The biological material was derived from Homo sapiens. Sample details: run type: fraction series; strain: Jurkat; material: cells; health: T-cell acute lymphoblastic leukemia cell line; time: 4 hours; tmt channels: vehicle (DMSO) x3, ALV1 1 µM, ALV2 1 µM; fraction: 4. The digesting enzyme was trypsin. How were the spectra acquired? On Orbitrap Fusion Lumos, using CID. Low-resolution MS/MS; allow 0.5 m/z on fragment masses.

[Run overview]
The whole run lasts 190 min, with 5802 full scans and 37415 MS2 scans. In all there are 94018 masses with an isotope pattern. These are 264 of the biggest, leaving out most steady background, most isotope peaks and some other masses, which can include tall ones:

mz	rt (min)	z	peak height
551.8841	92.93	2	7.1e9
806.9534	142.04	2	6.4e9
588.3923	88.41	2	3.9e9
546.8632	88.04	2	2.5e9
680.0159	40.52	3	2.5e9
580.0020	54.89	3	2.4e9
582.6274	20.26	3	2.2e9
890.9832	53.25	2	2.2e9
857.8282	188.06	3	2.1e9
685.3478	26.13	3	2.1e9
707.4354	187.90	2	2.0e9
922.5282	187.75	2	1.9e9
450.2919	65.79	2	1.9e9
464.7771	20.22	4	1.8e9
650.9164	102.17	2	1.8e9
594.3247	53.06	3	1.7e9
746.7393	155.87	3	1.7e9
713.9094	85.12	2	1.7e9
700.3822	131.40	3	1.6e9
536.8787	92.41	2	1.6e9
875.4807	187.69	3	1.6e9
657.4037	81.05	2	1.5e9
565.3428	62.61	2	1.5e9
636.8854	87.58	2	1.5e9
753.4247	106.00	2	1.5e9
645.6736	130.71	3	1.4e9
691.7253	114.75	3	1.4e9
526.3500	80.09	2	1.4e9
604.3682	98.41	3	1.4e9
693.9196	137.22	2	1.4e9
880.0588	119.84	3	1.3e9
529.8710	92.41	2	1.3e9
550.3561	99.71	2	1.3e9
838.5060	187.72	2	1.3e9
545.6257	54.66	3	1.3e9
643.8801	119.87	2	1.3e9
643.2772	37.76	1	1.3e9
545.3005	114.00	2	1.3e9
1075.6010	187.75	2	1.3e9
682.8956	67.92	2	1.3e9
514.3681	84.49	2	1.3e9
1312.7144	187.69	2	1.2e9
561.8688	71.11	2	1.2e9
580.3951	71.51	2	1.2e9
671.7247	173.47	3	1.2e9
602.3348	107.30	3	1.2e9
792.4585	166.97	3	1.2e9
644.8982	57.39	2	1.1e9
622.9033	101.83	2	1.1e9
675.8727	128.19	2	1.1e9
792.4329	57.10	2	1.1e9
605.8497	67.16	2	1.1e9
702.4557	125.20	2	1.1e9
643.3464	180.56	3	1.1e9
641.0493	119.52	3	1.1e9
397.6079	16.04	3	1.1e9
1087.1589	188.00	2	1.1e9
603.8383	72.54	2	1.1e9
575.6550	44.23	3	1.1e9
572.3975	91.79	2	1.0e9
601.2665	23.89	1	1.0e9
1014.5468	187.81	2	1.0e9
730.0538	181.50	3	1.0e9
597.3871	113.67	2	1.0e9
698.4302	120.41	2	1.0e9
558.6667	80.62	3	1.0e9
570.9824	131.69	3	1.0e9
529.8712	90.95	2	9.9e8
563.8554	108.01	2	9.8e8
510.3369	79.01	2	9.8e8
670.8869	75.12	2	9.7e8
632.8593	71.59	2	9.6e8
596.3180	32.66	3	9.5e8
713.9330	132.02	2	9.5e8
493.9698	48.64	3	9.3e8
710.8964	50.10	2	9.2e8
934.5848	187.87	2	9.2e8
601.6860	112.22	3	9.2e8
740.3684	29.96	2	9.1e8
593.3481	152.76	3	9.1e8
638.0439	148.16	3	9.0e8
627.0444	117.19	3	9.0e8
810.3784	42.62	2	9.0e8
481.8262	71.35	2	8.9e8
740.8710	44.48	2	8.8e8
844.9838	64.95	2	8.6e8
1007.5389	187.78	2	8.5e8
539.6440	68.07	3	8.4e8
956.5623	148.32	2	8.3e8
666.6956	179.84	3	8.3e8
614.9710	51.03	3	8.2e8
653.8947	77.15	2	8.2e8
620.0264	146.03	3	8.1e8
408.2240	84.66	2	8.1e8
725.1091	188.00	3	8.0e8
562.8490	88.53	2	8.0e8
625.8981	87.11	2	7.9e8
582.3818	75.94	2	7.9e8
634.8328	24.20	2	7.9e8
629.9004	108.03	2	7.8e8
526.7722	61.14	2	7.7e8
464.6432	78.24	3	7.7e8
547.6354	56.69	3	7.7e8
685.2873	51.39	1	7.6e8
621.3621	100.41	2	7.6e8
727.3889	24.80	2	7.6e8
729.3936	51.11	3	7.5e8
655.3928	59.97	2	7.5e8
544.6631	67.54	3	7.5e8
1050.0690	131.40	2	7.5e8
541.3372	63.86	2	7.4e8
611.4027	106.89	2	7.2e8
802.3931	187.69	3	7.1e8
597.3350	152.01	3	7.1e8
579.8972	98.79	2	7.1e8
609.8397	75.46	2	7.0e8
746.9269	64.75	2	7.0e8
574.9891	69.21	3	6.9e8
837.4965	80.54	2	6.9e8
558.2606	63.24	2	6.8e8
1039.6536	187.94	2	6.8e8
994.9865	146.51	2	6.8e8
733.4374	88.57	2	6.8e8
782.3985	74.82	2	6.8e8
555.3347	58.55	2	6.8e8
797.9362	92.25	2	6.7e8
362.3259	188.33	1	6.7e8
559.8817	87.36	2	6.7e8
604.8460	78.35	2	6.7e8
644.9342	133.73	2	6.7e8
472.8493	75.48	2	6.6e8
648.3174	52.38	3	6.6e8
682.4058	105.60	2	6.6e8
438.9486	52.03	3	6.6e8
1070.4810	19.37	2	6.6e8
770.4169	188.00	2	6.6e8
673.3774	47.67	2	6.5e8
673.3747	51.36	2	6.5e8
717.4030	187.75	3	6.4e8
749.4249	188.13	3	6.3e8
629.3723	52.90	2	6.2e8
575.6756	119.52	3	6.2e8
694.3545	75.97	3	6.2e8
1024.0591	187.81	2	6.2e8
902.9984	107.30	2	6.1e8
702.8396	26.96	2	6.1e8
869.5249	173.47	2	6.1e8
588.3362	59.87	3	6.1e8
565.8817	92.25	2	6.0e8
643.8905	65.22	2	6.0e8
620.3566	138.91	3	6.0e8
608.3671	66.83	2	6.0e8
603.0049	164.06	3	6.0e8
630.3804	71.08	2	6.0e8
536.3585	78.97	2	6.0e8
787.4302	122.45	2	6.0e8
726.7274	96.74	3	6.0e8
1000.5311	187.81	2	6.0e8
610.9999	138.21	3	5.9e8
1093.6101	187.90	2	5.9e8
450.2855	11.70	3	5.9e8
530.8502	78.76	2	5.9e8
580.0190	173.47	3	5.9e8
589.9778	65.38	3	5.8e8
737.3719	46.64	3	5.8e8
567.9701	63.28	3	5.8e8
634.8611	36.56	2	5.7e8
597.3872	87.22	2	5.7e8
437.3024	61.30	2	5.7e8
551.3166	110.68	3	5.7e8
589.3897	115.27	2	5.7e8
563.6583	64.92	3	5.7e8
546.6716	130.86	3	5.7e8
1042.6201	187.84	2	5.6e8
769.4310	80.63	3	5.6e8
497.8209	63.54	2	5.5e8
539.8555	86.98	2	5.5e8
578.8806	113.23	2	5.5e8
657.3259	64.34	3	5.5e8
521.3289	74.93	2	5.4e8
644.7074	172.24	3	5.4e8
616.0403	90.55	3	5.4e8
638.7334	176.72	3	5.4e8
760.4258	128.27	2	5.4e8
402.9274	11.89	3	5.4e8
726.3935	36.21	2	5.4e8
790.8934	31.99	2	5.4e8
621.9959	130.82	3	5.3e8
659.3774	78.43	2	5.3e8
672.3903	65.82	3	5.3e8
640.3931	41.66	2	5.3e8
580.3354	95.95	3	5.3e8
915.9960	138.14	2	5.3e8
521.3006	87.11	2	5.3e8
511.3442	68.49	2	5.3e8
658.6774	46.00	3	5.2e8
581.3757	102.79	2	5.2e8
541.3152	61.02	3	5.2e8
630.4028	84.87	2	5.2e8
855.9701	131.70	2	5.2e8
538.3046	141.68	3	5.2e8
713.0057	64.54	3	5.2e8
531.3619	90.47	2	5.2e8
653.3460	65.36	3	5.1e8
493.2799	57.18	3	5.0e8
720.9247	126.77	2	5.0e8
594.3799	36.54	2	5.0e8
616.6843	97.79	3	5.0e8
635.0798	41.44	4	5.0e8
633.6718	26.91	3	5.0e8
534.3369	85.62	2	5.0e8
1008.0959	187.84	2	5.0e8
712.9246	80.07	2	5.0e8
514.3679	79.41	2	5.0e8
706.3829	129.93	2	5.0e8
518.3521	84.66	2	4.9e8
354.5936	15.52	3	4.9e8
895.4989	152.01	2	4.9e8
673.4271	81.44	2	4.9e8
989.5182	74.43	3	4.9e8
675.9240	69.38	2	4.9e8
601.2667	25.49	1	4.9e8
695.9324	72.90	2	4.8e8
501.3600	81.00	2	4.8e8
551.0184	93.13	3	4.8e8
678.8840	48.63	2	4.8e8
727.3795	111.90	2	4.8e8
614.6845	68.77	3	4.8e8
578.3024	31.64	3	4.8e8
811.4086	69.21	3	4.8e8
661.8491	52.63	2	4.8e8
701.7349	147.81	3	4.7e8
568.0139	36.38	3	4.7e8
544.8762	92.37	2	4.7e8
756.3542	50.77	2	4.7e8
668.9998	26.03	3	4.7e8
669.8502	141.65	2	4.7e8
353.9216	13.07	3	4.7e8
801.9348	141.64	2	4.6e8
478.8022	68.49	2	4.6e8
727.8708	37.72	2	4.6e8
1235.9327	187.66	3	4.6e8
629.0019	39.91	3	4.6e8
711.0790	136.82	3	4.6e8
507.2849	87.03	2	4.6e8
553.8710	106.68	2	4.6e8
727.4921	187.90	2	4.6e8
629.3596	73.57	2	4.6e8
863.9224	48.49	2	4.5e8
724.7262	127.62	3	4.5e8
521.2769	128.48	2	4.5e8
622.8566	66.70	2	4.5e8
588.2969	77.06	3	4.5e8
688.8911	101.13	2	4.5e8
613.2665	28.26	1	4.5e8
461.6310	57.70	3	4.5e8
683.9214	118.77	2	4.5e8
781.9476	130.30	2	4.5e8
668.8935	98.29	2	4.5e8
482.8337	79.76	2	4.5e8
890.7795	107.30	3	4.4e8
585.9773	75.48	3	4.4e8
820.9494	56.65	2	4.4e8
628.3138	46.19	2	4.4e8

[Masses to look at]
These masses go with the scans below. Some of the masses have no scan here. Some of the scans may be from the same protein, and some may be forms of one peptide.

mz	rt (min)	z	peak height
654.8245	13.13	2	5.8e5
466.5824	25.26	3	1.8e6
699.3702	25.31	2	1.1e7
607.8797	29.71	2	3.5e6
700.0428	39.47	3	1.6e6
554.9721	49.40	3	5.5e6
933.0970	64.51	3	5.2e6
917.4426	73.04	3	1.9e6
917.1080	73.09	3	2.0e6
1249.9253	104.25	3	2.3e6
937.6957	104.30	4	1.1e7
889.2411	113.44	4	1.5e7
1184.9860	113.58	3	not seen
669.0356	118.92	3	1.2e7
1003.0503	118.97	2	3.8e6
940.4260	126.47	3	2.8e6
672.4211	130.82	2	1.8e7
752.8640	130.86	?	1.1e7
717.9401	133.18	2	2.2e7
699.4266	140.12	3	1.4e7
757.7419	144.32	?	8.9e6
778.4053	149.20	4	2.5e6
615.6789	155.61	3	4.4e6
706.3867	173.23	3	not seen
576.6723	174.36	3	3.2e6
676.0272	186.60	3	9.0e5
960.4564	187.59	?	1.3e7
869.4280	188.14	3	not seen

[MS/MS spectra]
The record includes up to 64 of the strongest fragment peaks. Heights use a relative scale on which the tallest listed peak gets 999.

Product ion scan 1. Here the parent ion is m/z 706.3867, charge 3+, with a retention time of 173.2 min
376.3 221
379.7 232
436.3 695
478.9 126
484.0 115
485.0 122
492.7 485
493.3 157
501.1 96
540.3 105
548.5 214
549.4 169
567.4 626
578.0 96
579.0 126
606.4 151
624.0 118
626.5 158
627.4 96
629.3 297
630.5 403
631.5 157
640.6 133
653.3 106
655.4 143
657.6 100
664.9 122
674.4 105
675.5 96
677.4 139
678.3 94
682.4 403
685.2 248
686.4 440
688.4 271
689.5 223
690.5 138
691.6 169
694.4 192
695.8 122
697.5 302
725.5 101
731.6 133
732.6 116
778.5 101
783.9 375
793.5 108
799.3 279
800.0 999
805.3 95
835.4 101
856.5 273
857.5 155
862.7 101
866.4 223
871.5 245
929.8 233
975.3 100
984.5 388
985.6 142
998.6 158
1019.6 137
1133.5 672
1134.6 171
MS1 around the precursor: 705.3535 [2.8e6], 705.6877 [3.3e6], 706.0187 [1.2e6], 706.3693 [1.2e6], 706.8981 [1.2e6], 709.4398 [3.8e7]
Ion assignments: 866.4: y7, 1133.5: y10, 567.4: y10++, 624.0: y11++, 629.3: b3, 379.7: b4++, 871.5: b5, 436.3: b5++, 984.5: b6, 492.7: b6++, 626.5: b9++, 985.6: b6 M+1, 1134.6: y10 M+1
Best hit: (+229.16)-YVHELIPAVMTC(+57.02)IVSR
Chance of being right: 98%
Protein: Transcription initiation factor TFIID subunit 6 (TAF6, P49848)

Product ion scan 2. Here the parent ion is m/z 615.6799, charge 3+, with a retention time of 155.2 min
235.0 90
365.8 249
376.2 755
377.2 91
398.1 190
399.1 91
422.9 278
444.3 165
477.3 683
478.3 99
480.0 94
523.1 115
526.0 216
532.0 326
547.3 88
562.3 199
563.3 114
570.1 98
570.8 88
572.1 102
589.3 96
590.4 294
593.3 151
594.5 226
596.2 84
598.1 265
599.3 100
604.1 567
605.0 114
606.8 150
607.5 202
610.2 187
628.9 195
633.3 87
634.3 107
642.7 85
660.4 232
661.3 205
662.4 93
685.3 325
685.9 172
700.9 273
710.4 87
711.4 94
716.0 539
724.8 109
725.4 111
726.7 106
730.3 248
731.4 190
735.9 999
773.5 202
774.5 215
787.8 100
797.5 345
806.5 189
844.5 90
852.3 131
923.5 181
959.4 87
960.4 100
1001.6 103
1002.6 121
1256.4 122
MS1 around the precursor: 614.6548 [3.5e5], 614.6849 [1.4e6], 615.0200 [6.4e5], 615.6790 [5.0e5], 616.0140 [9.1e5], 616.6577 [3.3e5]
Ion assignments: 562.3: y4, 633.3: y5, 730.3: y6, 365.8: y6++, 844.5: y7, 422.9: y7++, 959.4: y8, 593.3: y10++, 547.3: b3, 660.4: b4, 773.5: b5, 1001.6: b7, 606.8: b9++
Best hit: (+229.16)-VAFLLLDNPAYHSR
Chance of being right: 90%
Protein: Intraflagellar transport protein 70B (IFT70B, Q8N4P2) (or a close relative)

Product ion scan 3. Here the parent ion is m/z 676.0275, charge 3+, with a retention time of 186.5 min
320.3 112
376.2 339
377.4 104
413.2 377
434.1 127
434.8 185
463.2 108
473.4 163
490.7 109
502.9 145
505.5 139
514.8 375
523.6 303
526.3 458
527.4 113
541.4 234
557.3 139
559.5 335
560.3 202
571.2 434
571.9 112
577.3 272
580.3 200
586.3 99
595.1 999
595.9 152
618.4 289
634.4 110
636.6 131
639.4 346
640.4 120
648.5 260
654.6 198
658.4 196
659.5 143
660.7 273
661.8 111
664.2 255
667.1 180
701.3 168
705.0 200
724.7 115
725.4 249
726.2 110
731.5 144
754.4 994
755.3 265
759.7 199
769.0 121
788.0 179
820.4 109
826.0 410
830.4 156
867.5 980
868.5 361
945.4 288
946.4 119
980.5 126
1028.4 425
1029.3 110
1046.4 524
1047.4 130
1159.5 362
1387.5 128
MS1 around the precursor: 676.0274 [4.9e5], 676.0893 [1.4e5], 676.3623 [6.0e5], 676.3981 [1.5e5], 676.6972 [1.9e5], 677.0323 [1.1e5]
Ion assignments: 413.2: y3, 526.3: y4, 639.4: y5, 320.3: y5++, 754.4: y6, 867.5: y7, 980.5: y8, 490.7: y8++, 541.4: y9++, 586.3: b4, 701.3: b5, 830.4: b6, 945.4: b7, 1046.4: b8, 523.6: b8++, 1159.5: b9, 580.3: b9++, 1387.5: b11, 1028.4: b8-H2O, 514.8: b8-H2O++, 571.2: b9-H2O++, 527.4: y4 M+1, 640.4: y5 M+1, 755.3: y6 M+1, 868.5: y7 M+1, 946.4: b7 M+1, 1029.3: b8-H2O M+1, 1047.4: b8 M+1
Best hit: (+229.16)-GLGT(+27.99)DEDTIIDIITHR
Chance of being right: 85%
Protein: Annexin A6 (ANXA6, P08133)

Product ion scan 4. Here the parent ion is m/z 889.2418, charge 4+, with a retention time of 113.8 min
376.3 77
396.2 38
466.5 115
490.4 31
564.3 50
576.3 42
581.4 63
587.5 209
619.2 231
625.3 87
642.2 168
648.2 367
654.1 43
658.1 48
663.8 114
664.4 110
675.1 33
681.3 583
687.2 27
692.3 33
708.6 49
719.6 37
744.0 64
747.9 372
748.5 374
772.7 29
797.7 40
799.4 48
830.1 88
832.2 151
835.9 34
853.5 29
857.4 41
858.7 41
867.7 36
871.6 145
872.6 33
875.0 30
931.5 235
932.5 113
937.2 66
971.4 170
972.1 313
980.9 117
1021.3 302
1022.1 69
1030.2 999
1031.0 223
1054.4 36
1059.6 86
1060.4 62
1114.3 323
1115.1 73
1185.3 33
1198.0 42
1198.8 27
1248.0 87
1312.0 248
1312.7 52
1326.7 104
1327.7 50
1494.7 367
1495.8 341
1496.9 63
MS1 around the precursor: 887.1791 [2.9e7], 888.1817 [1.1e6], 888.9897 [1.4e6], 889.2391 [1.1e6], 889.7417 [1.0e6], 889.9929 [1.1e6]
Ion assignments: 376.3: y1, 576.3: y3, 931.5: y6, 466.5: y6++, 1059.6: y7, 1326.7: y10, 663.8: y10++, 1494.7: y12, 747.9: y12++, 744.0: b11++, 830.1: b13++, 937.2: b15++, 980.9: b16++, 1030.2: b17++, 1114.3: b19++, 1198.0: b21++, 1248.0: b22++, 1312.0: b23++, 871.6: b14-H2O++, 1021.3: b17-H2O++, 971.4: b16-H2O++ or b5-NH3, 932.5: y6 M+1, 1060.4: y7 M+1, 1327.7: y10 M+1, 1495.8: y12 M+1
Best hit: (+229.16)-QK(+229.16)GDTPASATAGDTLSVPAPAVQPEESLK(+229.16) picked at isotope +1
Chance of being right: 99%
Protein: a variant or close relative of MICOS complex subunit MIC60 (IMMT, Q16891)

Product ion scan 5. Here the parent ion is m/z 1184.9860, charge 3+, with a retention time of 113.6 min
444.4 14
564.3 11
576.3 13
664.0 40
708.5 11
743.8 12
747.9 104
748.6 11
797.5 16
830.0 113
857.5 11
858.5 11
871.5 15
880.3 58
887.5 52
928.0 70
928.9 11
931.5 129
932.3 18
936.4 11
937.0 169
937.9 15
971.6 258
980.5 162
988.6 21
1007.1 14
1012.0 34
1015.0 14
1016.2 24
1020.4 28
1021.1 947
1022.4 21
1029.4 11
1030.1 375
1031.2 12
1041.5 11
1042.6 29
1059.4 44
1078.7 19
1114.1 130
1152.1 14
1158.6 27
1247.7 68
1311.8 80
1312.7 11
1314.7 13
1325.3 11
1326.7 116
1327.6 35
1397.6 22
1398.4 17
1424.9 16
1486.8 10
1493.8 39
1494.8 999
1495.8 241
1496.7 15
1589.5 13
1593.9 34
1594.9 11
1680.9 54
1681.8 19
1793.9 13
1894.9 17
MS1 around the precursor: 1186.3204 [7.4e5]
Ion assignments: 931.5: y6, 1059.4: y7, 1158.6: y8, 1326.7: y10, 664.0: y10++, 1494.8: y12, 747.9: y12++, 1593.9: y13, 1680.9: y14, 1793.9: y15, 887.5: b4, 988.6: b5, 830.0: b13++, 880.3: b14++, 937.0: b15++, 980.5: b16++, 1030.1: b17++, 1114.1: b19++, 1247.7: b22++, 1311.8: b23++, 1042.6: y7-NH3, 928.0: b15-H2O++, 1021.1: b17-H2O++, 971.6: b5-NH3 or b16-H2O++, 932.3: y6 M+1, 1327.6: y10 M+1, 1495.8: y12 M+1, 1594.9: y13 M+1, 1681.8: y14 M+1
Best hit: (+229.16)-QK(+229.16)GDTPASATAGDTLSVPAPAVQPEESLK(+229.16)
Chance of being right: 99%
Protein: a variant or close relative of MICOS complex subunit MIC60 (IMMT, Q16891)

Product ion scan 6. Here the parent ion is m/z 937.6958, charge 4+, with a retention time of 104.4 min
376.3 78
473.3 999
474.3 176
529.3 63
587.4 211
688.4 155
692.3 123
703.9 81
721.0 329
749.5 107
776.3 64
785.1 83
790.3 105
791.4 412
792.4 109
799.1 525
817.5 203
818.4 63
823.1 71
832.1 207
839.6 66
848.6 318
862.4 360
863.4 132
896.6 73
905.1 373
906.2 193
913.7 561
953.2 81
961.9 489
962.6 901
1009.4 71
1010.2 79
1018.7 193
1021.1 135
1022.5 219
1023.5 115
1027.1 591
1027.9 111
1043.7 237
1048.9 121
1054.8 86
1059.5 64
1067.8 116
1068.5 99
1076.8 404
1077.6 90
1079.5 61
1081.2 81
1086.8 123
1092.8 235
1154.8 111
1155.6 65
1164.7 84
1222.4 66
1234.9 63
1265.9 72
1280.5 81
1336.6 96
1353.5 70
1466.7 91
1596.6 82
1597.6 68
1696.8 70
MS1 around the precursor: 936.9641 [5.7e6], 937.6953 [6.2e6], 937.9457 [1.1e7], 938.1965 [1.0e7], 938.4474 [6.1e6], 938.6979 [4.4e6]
Ion assignments: 376.3: y1, 473.3: y2, 587.4: y3, 688.4: y4, 817.5: y5, 832.1: y12++, 913.7: y13++, 1027.1: y15++, 1076.8: y16++, 1154.8: y18++, 1234.9: y19++, 529.3: b3, 692.3: b4, 791.4: b5, 862.4: b6, 1022.5: b7, 1079.5: b8, 1280.5: b10, 721.0: b11++, 749.5: b12++, 1596.6: b13, 799.1: b13++, 848.6: b14++, 961.9: b16++, 1043.7: b17++, 1164.7: b19++, 1265.9: b21++, 839.6: b14-H2O++, 896.6: b15-H2O++, 953.2: b16-H2O++, 1336.6: b22-H2O++, 474.3: y2 M+1, 792.4: b5 M+1, 818.4: y5 M+1, 863.4: b6 M+1, 1023.5: b7 M+1, 1597.6: b13 M+1
Best hit: (+229.16)-NGQYVAC(+57.02)GSNC(+57.02)GVVNIYNQDSC(+57.02)LQETNPK(+229.16)
Chance of being right: 99%
Protein: U3 small nucleolar RNA-associated protein 18 homolog (UTP18, Q9Y5J1)

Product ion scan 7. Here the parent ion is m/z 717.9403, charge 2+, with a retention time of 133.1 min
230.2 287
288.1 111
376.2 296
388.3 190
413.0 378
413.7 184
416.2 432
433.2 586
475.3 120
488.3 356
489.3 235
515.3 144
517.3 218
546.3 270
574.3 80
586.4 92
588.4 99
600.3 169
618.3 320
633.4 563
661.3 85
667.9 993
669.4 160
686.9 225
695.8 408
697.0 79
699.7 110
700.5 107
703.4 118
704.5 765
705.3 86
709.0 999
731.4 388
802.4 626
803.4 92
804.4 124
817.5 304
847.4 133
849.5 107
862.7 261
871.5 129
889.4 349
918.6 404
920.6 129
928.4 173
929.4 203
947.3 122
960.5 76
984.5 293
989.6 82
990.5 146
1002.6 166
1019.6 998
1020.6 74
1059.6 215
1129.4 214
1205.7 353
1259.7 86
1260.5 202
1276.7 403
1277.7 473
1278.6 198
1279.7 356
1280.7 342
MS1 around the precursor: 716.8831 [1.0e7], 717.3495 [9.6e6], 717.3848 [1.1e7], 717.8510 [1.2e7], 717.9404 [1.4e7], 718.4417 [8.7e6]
Ion assignments: 376.2: y1, 433.2: y2, 546.3: y3, 633.4: y4, 704.5: y5, 817.5: y6, 918.6: y7, 1019.6: y8, 416.2: b1, 517.3: b2, 618.3: b3, 731.4: b4, 802.4: b5, 889.4: b6, 1002.6: b7, 1059.6: b8, 600.3: b3-H2O, 871.5: b6-H2O, 984.5: b7-H2O, 388.3: a1, 703.4: a4, 709.0: prec-H2O++, 705.3: y5 M+1, 803.4: b5 M+1, 1020.6: y8 M+1
Best hit: (+229.16)-WTTLASIGK(+229.16)
Chance of being right: 99%
Protein: Diacylglycerol kinase eta (DGKH, Q86XP1) (or a close relative)

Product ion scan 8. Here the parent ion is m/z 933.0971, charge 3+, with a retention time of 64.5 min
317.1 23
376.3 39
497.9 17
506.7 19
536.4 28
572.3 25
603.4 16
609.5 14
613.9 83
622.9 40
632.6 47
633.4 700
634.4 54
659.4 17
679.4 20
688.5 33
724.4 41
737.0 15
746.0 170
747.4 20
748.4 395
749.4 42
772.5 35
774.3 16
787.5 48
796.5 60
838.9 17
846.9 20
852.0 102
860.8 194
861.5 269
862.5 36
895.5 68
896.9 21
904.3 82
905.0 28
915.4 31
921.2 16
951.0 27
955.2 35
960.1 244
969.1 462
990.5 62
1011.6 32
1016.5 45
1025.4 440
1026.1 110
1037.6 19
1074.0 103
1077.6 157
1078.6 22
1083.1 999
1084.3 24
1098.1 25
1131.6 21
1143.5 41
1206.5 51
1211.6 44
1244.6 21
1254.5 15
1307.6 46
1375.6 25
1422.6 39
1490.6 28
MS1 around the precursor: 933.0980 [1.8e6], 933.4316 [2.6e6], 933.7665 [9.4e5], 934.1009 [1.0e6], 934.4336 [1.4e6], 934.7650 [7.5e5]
Ion assignments: 376.3: y1, 536.4: y2, 633.4: y3, 317.1: y3++, 748.4: y4, 861.5: y5, 990.5: y6, 1077.6: y7, 1206.5: y8, 1307.6: y9, 1422.6: y10, 609.5: b3, 724.4: b4, 1143.5: b9, 572.3: b9++, 1244.6: b10, 622.9: b10++, 1375.6: b11, 688.5: b11++, 1490.6: b12, 746.0: b12++, 796.5: b13++, 860.8: b14++, 904.3: b15++, 969.1: b16++, 1025.4: b17++, 1083.1: b18++, 1131.6: b19++, 1211.6: b20++, 613.9: b10-H2O++, 787.5: b13-H2O++, 852.0: b14-H2O++, 895.5: b15-H2O++, 960.1: b16-H2O++, 1016.5: b17-H2O++, 1074.0: b18-H2O++, 634.4: y3 M+1, 749.4: y4 M+1, 862.5: y5 M+1, 1078.6: y7 M+1
Best hit: (+229.16)-IEHDGSSGMTMDTESEIDPC(+57.02)K(+229.16)
Chance of being right: 99%
Protein: Zinc finger X-chromosomal protein (ZFX, P17010)

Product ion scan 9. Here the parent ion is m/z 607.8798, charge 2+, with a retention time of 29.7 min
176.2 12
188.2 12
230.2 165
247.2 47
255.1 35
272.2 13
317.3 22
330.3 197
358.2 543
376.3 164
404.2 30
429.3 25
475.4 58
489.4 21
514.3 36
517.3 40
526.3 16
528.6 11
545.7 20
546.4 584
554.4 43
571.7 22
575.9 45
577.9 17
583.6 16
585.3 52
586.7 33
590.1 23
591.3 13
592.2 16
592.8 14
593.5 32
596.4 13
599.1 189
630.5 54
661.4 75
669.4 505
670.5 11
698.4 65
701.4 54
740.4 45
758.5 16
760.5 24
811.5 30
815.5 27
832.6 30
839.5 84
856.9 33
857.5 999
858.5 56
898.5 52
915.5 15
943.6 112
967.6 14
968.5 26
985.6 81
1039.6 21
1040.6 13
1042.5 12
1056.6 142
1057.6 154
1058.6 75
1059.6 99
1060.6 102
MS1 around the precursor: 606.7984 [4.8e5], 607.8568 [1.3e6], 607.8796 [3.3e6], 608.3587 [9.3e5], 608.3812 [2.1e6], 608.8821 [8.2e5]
Ion assignments: 376.3: y1, 475.4: y2, 546.4: y3, 661.4: y4, 760.5: y5, 857.5: y6, 429.3: y6++, 358.2: b1, 554.4: b3, 669.4: b4, 740.4: b5, 839.5: b6, 330.3: a1, 526.3: a3, 811.5: a6, 599.1: prec-H2O++, 670.5: b4 M+1, 858.5: y6 M+1
Best hit: (+229.16)-QPVDAVK(+229.16)
Chance of being right: 99%
Protein: Bromodomain-containing protein 4 (BRD4, O60885) (or a close relative)

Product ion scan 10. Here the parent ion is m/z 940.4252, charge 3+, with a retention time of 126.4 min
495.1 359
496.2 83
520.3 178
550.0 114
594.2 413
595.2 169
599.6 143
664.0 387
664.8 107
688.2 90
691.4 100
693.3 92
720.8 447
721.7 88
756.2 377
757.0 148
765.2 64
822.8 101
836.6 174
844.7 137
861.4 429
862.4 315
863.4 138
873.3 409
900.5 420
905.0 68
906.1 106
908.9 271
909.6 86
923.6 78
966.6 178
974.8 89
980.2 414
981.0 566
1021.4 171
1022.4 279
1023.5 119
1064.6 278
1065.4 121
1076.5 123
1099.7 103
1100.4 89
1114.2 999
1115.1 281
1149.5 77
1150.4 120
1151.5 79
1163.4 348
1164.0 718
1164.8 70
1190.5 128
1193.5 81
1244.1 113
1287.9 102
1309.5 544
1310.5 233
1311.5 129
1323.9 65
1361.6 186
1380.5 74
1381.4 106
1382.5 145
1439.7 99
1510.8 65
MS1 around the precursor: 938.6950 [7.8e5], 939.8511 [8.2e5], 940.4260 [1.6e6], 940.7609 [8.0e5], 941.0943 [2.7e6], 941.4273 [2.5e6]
Ion assignments: 495.1: y3, 594.2: y4, 693.3: y5, 1021.4: y8, 1149.5: y9, 1309.5: y10, 1380.5: y11, 664.0: b8++, 1439.7: b9, 720.8: b9++, 1510.8: b10, 756.2: b10++, 980.2: b13++, 1163.4: b17++, 861.4: y7 or y14++, 496.2: y3 M+1, 595.2: y4 M+1, 1310.5: y10 M+1
Best hit: (+229.16)-YYEHEFVELAC(+57.02)QC(+57.02)PAVVC(+57.02)C(+57.02)R
Chance of being right: 99%
Protein: Probable phospholipid-transporting ATPase IIB (ATP9B, O43861)

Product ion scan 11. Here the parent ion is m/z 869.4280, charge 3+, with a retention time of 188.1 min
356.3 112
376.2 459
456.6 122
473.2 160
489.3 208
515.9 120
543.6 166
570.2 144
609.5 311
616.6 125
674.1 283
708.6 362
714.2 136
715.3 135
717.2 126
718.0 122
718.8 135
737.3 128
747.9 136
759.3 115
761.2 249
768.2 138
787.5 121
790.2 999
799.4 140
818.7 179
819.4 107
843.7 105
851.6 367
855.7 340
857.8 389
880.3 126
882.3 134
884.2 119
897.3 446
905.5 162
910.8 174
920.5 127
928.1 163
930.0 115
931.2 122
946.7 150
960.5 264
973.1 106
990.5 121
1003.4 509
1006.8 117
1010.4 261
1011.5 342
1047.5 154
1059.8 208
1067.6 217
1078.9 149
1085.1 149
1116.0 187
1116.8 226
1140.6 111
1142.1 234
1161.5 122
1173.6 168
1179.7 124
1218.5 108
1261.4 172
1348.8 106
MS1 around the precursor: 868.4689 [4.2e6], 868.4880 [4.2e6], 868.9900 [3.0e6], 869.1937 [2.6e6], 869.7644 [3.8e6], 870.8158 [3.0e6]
Ion assignments: 768.2: y6, 897.3: y7, 1010.4: y8, 1173.6: y9, 946.7: y16++, 1011.5: y17++, 714.2: b4, 960.5: b6, 1047.5: b7, 609.5: b9++, 674.1: b10++, 717.2: b11++, 855.7: b13++, 880.3: y7-NH3, 708.6: b11-H2O++, 790.2: b12-H2O++
Best hit: (+229.16)-IIEEFVSGLESYIEDEDSFR
Chance of being right: 90%
Protein: Fanconi anemia group D2 protein (FANCD2, Q9BXW9)

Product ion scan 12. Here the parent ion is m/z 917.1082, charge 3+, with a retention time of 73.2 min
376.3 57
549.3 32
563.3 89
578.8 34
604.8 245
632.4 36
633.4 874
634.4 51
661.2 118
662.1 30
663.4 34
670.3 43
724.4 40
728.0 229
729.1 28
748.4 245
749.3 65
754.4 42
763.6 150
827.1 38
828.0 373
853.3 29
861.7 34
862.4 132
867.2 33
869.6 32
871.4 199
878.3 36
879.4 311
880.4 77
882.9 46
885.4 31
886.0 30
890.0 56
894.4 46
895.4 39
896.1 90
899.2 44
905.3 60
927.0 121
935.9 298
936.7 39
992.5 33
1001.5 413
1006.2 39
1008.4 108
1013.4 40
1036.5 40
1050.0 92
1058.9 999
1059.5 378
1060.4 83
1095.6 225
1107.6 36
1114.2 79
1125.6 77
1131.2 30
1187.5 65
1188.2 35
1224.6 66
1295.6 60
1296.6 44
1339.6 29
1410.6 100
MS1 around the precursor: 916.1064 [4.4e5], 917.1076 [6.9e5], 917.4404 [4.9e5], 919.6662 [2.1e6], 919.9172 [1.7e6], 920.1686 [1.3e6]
Ion assignments: 376.3: y1, 633.4: y3, 748.4: y4, 879.4: y5, 1008.4: y6, 1095.6: y7, 1224.6: y8, 1295.6: y9, 1410.6: y10, 1013.4: y17++, 724.4: b4, 1125.6: b9, 563.3: b9++, 1339.6: b11, 670.3: b11++, 728.0: b12++, 763.6: b13++, 828.0: b14++, 871.4: b15++, 935.9: b16++, 1001.5: b17++, 1058.9: b18++, 1187.5: b20++, 604.8: b10-H2O++, 661.2: b11-H2O++, 927.0: b16-H2O++, 1050.0: b18-H2O++, 634.4: y3 M+1, 749.3: y4 M+1, 880.4: y5 M+1, 1296.6: y9 M+1
Best hit: (+229.16)-IEHDGSTGVTIDAESEMDPC(+57.02)K(+229.16)
Chance of being right: 99%
Protein: Zinc finger Y-chromosomal protein (ZFY, P08048)

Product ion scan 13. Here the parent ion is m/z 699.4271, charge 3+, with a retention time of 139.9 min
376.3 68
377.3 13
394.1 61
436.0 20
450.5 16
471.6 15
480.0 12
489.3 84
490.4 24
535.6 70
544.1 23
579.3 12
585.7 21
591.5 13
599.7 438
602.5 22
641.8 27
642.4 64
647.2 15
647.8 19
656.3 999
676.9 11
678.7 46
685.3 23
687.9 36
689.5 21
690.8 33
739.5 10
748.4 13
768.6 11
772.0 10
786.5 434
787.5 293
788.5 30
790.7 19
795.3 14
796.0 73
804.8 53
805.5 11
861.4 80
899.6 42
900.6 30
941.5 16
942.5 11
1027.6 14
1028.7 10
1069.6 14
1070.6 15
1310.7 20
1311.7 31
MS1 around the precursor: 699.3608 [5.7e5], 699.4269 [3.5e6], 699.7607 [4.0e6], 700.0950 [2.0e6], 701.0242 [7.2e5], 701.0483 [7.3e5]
Ion assignments: 376.3: y1, 489.3: y2, 602.5: y3, 689.5: y4, 786.5: y5, 899.6: y6, 1027.6: y7, 941.5: b7, 1069.6: b8, 535.6: b8++, 599.7: b9++, 1310.7: b10, 656.3: b10++, 377.3: y1 M+1, 490.4: y2 M+1, 900.6: y6 M+1, 942.5: b7 M+1, 1028.7: y7 M+1
Best hit: (+229.16)-VLHGYAAQQLPSLLK(+229.16)
Chance of being right: 99%
Protein: DDB1- and CUL4-associated factor 12 (DCAF12, Q5T6F0)

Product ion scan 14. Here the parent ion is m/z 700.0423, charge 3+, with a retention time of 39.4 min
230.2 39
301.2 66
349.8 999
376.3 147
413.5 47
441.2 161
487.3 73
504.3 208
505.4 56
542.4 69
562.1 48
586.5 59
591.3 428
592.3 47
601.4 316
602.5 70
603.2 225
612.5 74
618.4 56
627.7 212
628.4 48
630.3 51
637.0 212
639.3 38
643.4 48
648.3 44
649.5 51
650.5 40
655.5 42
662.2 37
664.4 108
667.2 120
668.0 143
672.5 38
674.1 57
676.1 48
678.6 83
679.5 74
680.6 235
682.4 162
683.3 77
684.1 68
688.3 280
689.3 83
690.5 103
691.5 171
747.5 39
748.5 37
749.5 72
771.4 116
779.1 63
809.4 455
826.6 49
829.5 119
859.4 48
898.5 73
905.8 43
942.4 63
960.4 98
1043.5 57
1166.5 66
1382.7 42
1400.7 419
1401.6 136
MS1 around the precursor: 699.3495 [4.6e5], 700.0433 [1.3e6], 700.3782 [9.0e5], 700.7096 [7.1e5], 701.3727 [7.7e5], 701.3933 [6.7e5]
Ion assignments: 376.3: y1, 504.3: y2, 601.4: y3, 301.2: y3++, 349.8: y4++, 826.6: y5, 664.4: y10++, 779.1: y12++, 829.5: y13++, 441.2: b4, 542.4: b5, 643.4: b6, 771.4: b7, 1043.5: b10, 586.5: b11++, 637.0: b12++, 1400.7: b13, 749.5: b14++, 487.3: y2-NH3, 809.4: y5-NH3, 655.5: y10-H2O++, 898.5: b9-NH3, 1382.7: b13-H2O, 627.7: b12-H2O++ or y9-NH3++, 505.4: y2 M+1, 602.5: y3 M+1, 1401.6: b13 M+1
Best hit: PFPVTTQGSQQTQPPQK(+229.16)
Chance of being right: 99%
Protein: Poly(A) polymerase alpha (PAPOLA, P51003)

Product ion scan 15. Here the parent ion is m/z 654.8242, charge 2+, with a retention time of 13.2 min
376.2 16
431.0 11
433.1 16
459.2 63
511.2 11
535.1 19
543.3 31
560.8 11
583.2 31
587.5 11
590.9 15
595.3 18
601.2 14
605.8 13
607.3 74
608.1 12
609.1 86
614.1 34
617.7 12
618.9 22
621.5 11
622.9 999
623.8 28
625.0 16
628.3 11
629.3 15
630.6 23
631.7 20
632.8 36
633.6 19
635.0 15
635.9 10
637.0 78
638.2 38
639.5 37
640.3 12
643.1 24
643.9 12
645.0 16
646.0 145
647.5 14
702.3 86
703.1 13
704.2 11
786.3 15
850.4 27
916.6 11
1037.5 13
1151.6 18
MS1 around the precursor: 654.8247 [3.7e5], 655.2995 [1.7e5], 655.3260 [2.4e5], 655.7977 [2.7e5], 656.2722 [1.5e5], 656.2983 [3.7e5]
Ion assignments: 607.3: y5, 850.4: y7, 459.2: b2, 702.3: b4, 646.0: prec-H2O++
Best hit: (+229.16)-NDQDTLM(+15.99)AR
Chance of being right: 98%
Protein: Inositol polyphosphate-4-phosphatase type I A (INPP4A, Q96PE3)

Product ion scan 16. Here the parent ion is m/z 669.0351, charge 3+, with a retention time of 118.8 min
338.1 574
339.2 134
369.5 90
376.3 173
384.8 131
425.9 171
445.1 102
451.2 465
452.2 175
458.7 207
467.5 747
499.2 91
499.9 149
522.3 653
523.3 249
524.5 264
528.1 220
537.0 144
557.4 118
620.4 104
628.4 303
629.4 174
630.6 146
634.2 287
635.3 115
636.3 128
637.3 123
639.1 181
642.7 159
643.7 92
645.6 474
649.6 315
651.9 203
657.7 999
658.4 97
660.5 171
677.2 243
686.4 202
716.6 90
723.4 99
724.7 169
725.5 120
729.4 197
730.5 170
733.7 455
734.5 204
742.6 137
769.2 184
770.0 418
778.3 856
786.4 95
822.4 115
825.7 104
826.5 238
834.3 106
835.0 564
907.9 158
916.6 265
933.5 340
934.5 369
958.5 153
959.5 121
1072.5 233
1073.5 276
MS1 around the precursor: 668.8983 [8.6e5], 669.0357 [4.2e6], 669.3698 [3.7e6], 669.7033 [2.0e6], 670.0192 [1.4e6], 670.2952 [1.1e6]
Ion assignments: 338.1: y2, 451.2: y3, 522.3: y4, 933.5: y8, 467.5: y8++, 524.5: y9++, 557.4: b3, 628.4: b4, 729.4: b5, 786.4: b6, 958.5: b8, 1072.5: b9, 537.0: b9++, 742.6: b13++, 778.3: b14++, 452.2: y3 M+1, 523.3: y4 M+1
Best hit: (+229.16)-TLLATGGDNPNSLAIYR
Chance of being right: 99%
Protein: DDB1- and CUL4-associated factor 12 (DCAF12, Q5T6F0)

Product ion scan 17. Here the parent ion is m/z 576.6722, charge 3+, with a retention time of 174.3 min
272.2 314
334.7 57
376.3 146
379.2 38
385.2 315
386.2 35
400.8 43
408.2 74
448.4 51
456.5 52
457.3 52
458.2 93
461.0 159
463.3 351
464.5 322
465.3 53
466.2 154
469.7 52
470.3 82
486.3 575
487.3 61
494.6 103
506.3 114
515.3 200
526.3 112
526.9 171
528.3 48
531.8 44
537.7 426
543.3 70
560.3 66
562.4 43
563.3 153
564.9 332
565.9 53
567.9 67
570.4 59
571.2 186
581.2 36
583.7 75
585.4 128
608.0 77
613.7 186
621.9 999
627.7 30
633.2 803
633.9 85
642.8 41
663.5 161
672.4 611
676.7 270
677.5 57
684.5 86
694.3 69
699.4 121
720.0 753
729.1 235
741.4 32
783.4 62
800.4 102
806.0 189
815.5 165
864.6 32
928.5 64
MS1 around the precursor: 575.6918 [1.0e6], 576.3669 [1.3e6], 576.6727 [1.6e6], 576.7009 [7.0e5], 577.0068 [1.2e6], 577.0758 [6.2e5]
Ion assignments: 272.2: y2, 385.2: y3, 486.3: y4, 585.4: y5, 699.4: y6, 800.4: y7, 400.8: y7++, 457.3: y8++, 458.2: b2, 815.5: b5, 928.5: b6, 515.3: b7++, 621.9: b9++, 672.4: b10++, 729.1: b11++, 783.4: y7-NH3, 506.3: b7-H2O++, 563.3: b8-H2O++, 663.5: b10-H2O++, 720.0: b11-H2O++, 543.3: a3, 386.2: y3 M+1, 487.3: y4 M+1
Best hit: (+229.16)-NNLPFLTNVTLPR
Chance of being right: 99%
Protein: Acyl-CoA:lysophosphatidylglycerol acyltransferase 1 (LPGAT1, Q92604)

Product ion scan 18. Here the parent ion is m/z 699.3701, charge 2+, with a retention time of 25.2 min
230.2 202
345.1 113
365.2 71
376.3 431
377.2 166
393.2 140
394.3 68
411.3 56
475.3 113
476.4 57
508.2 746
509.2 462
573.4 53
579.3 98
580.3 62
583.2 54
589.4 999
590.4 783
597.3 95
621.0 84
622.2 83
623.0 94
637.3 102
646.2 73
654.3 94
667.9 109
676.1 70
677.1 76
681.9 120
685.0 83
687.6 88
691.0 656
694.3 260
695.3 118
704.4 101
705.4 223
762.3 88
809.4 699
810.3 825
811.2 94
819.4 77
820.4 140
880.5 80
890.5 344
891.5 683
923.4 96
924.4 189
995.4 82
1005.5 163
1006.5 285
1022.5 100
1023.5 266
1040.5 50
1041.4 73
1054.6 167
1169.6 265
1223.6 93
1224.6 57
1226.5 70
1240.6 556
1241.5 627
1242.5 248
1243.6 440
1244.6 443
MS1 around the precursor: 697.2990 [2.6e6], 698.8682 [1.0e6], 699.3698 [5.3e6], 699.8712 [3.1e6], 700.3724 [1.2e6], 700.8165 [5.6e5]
Ion assignments: 376.3: y1, 475.3: y2, 589.4: y3, 704.4: y4, 819.4: y5, 890.5: y6, 393.2: b1, 508.2: b2, 579.3: b3, 694.3: b4, 809.4: b5, 923.4: b6, 1022.5: b7, 365.2: a1, 1005.5: y7 or b7-NH3, 695.3: b4 M+1
Best hit: (+229.16)-YDADDNVK(+229.16)
Chance of being right: 99%
Protein: Rab-like protein 2A (RABL2A, Q9UBK7) (or a close relative)

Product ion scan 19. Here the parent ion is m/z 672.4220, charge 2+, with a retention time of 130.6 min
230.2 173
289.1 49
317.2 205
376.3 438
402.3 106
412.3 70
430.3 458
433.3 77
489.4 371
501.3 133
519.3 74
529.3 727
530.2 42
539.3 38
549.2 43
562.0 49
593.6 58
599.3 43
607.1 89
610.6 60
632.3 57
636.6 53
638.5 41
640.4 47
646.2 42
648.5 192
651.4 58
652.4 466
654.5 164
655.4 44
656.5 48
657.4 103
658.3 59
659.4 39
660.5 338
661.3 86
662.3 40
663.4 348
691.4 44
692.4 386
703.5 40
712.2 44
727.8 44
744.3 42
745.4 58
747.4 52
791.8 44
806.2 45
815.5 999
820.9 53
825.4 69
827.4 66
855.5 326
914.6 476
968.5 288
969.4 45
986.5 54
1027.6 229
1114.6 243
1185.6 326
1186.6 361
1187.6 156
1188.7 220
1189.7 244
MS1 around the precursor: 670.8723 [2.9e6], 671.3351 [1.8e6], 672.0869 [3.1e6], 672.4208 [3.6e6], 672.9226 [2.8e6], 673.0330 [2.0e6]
Ion assignments: 376.3: y1, 489.4: y2, 652.4: y3, 815.5: y4, 914.6: y5, 1027.6: y6, 317.2: b1, 430.3: b2, 529.3: b3, 692.4: b4, 855.5: b5, 968.5: b6, 412.3: b2-H2O, 289.1: a1, 402.3: a2, 501.3: a3, 827.4: a5, 663.4: prec-H2O++, 530.2: b3 M+1, 969.4: b6 M+1
Best hit: (+229.16)-SLVYYLK(+229.16)
Chance of being right: 99%
Protein: DDB1- and CUL4-associated factor 12 (DCAF12, Q5T6F0)

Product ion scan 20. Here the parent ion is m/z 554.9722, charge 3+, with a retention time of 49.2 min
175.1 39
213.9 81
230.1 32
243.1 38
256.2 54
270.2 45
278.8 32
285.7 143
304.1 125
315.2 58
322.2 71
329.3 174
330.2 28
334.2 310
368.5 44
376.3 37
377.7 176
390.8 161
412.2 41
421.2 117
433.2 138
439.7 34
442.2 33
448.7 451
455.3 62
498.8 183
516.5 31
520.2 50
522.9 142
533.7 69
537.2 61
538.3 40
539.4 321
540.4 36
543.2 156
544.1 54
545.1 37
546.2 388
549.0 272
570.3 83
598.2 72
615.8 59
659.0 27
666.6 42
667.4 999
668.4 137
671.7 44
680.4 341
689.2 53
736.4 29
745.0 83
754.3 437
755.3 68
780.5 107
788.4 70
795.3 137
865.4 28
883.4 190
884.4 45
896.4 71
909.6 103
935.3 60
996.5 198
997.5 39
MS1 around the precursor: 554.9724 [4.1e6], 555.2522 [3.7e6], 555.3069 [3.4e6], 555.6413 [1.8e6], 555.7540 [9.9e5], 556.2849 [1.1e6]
Ion assignments: 175.1: y1, 304.1: y2, 433.2: y3, 570.3: y4, 285.7: y4++, 754.3: y6, 377.7: y6++, 883.4: y7, 442.2: y7++, 329.3: b1, 213.9: b2++, 539.4: b3, 780.5: b5, 390.8: b5++, 909.6: b6, 455.3: b6++, 615.8: b9++, 680.4: b10++, 745.0: b11++, 865.4: y7-H2O, 334.2: y5++ or b4++, 498.8: y8++ or b7++, 667.4: b4 or y5, 996.5: y8 or b7, 549.0: prec-H2O+++, 540.4: b3 M+1, 755.3: y6 M+1, 884.4: y7 M+1
Best hit: (+229.16)-VPLQLESPHEER
Chance of being right: 99%
Protein: Diacylglycerol kinase eta (DGKH, Q86XP1)

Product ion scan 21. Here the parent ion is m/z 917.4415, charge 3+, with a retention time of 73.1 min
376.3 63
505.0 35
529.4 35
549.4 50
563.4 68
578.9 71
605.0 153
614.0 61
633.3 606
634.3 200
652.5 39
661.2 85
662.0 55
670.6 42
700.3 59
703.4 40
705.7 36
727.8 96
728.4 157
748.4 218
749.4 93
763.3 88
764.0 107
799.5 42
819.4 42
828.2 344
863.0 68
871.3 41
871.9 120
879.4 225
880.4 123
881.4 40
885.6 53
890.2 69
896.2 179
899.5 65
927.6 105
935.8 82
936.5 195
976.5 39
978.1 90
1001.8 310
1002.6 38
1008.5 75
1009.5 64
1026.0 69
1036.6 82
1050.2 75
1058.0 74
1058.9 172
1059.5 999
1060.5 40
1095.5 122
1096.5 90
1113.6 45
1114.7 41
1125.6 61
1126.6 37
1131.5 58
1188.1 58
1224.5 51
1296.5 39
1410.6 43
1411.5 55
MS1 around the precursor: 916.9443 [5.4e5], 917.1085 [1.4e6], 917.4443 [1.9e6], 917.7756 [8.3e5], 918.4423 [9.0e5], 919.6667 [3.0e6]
Ion assignments: 376.3: y1, 633.3: y3, 748.4: y4, 879.4: y5, 1095.5: y7, 1224.5: y8, 1410.6: y10, 1125.6: b9, 563.4: b9++, 614.0: b10++, 670.6: b11++, 728.4: b12++, 828.2: b14++, 871.9: b15++, 935.8: b16++, 1001.8: b17++, 1058.9: b18++, 605.0: b10-H2O++, 661.2: b11-H2O++, 763.3: b13++ or b5-H2O, 634.3: y3 M+1, 749.4: y4 M+1, 880.4: y5 M+1, 1096.5: y7 M+1, 1126.6: b9 M+1
Best hit: (+229.16)-IEHDGSTGVTIDAESEMDPC(+57.02)K(+229.16) picked at isotope +1
Chance of being right: 99%
Protein: Zinc finger Y-chromosomal protein (ZFY, P08048)

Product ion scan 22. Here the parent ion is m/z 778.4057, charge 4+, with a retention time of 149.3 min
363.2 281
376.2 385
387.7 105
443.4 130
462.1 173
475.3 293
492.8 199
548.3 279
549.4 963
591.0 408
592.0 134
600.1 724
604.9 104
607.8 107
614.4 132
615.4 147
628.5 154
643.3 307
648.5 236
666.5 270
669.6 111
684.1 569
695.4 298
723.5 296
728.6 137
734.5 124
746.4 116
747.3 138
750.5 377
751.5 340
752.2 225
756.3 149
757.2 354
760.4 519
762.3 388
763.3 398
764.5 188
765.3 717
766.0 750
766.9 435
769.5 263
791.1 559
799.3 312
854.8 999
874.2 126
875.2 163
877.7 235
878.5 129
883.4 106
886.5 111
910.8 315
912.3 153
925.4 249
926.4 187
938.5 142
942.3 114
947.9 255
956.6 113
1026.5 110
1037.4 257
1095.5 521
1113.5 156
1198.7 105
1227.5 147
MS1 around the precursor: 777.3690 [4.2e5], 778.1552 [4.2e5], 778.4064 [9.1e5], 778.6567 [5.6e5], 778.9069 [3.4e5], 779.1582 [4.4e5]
Ion assignments: 363.2: y3, 462.1: y4, 549.4: y5, 762.3: y7, 925.4: y8, 1026.5: y9, 1113.5: y10, 1227.5: y11, 614.4: y11++, 791.1: y14++, 956.6: y17++, 643.3: b3, 387.7: b4++, 492.8: b6++, 1198.7: b8, 600.1: b8++, 684.1: b10++, 765.3: b11++, 942.3: b14++, 615.4: a3, 746.4: a4, 648.5: y6 or b9++, 926.4: y8 M+1
Best hit: (+229.16)-YHLMPIITPAYPQQNSTYNVSVSTR picked at isotope +1
Chance of being right: 98%
Protein: Poly(A) polymerase alpha (PAPOLA, P51003)

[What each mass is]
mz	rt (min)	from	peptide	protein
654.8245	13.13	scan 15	(+229.16)-NDQDTLM(+15.99)AR	INPP4A
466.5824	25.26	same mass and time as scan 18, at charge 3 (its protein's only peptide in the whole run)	(+229.16)-YDADDNVK(+229.16)	RABL2A (or a close relative) (rests on one peptide)
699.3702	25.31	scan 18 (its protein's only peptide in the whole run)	(+229.16)-YDADDNVK(+229.16)	RABL2A (or a close relative) (rests on one peptide)
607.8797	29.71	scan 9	(+229.16)-QPVDAVK(+229.16)	BRD4 (or a close relative)
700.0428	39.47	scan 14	PFPVTTQGSQQTQPPQK(+229.16)	PAPOLA
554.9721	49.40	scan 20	(+229.16)-VPLQLESPHEER	DGKH
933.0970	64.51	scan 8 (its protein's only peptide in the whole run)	(+229.16)-IEHDGSSGMTMDTESEIDPC(+57.02)K(+229.16)	ZFX (rests on one peptide)
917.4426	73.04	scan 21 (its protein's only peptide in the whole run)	(+229.16)-IEHDGSTGVTIDAESEMDPC(+57.02)K(+229.16) picked at isotope +1	ZFY (rests on one peptide)
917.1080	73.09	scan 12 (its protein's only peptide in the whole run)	(+229.16)-IEHDGSTGVTIDAESEMDPC(+57.02)K(+229.16)	ZFY (rests on one peptide)
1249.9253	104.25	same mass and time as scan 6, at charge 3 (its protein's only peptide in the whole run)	(+229.16)-NGQYVAC(+57.02)GSNC(+57.02)GVVNIYNQDSC(+57.02)LQETNPK(+229.16)	UTP18 (rests on one peptide)
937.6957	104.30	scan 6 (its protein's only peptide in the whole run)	(+229.16)-NGQYVAC(+57.02)GSNC(+57.02)GVVNIYNQDSC(+57.02)LQETNPK(+229.16)	UTP18 (rests on one peptide)
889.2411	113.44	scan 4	(+229.16)-QK(+229.16)GDTPASATAGDTLSVPAPAVQPEESLK(+229.16) picked at isotope +1	a variant or close relative of IMMT
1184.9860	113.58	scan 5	(+229.16)-QK(+229.16)GDTPASATAGDTLSVPAPAVQPEESLK(+229.16)	a variant or close relative of IMMT
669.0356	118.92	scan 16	(+229.16)-TLLATGGDNPNSLAIYR	DCAF12
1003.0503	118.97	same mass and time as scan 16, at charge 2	(+229.16)-TLLATGGDNPNSLAIYR	DCAF12
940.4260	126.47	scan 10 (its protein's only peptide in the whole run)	(+229.16)-YYEHEFVELAC(+57.02)QC(+57.02)PAVVC(+57.02)C(+57.02)R	ATP9B (rests on one peptide)
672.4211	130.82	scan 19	(+229.16)-SLVYYLK(+229.16)	DCAF12
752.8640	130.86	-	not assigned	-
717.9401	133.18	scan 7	(+229.16)-WTTLASIGK(+229.16)	DGKH (or a close relative)
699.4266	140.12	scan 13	(+229.16)-VLHGYAAQQLPSLLK(+229.16)	DCAF12
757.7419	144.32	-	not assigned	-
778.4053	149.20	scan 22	(+229.16)-YHLMPIITPAYPQQNSTYNVSVSTR picked at isotope +1	PAPOLA
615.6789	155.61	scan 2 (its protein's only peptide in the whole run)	(+229.16)-VAFLLLDNPAYHSR	IFT70B (or a close relative) (rests on one peptide)
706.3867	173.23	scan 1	(+229.16)-YVHELIPAVMTC(+57.02)IVSR	TAF6
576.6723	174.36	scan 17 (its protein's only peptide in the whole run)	(+229.16)-NNLPFLTNVTLPR	LPGAT1 (rests on one peptide)
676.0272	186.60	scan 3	(+229.16)-GLGT(+27.99)DEDTIIDIITHR	ANXA6
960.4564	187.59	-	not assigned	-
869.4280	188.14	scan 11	(+229.16)-IIEEFVSGLESYIEDEDSFR	FANCD2

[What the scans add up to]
- Scans 7 and 20: 2 peptides of Diacylglycerol kinase eta (DGKH, Q86XP1). These scans cover residues 227-235 and 1069-1080 of its 1220 residues. 1 of the peptides could also come from a close relative.
- Scans 13, 16 and 19: 3 peptides of DDB1- and CUL4-associated factor 12 (DCAF12, Q5T6F0). These scans cover residues 45-51, 66-80 and 153-169 of its 453 residues.
- Scans 14 and 22: 2 peptides of Poly(A) polymerase alpha (PAPOLA, P51003). These scans cover residues 2-18 and 310-334 of its 745 residues.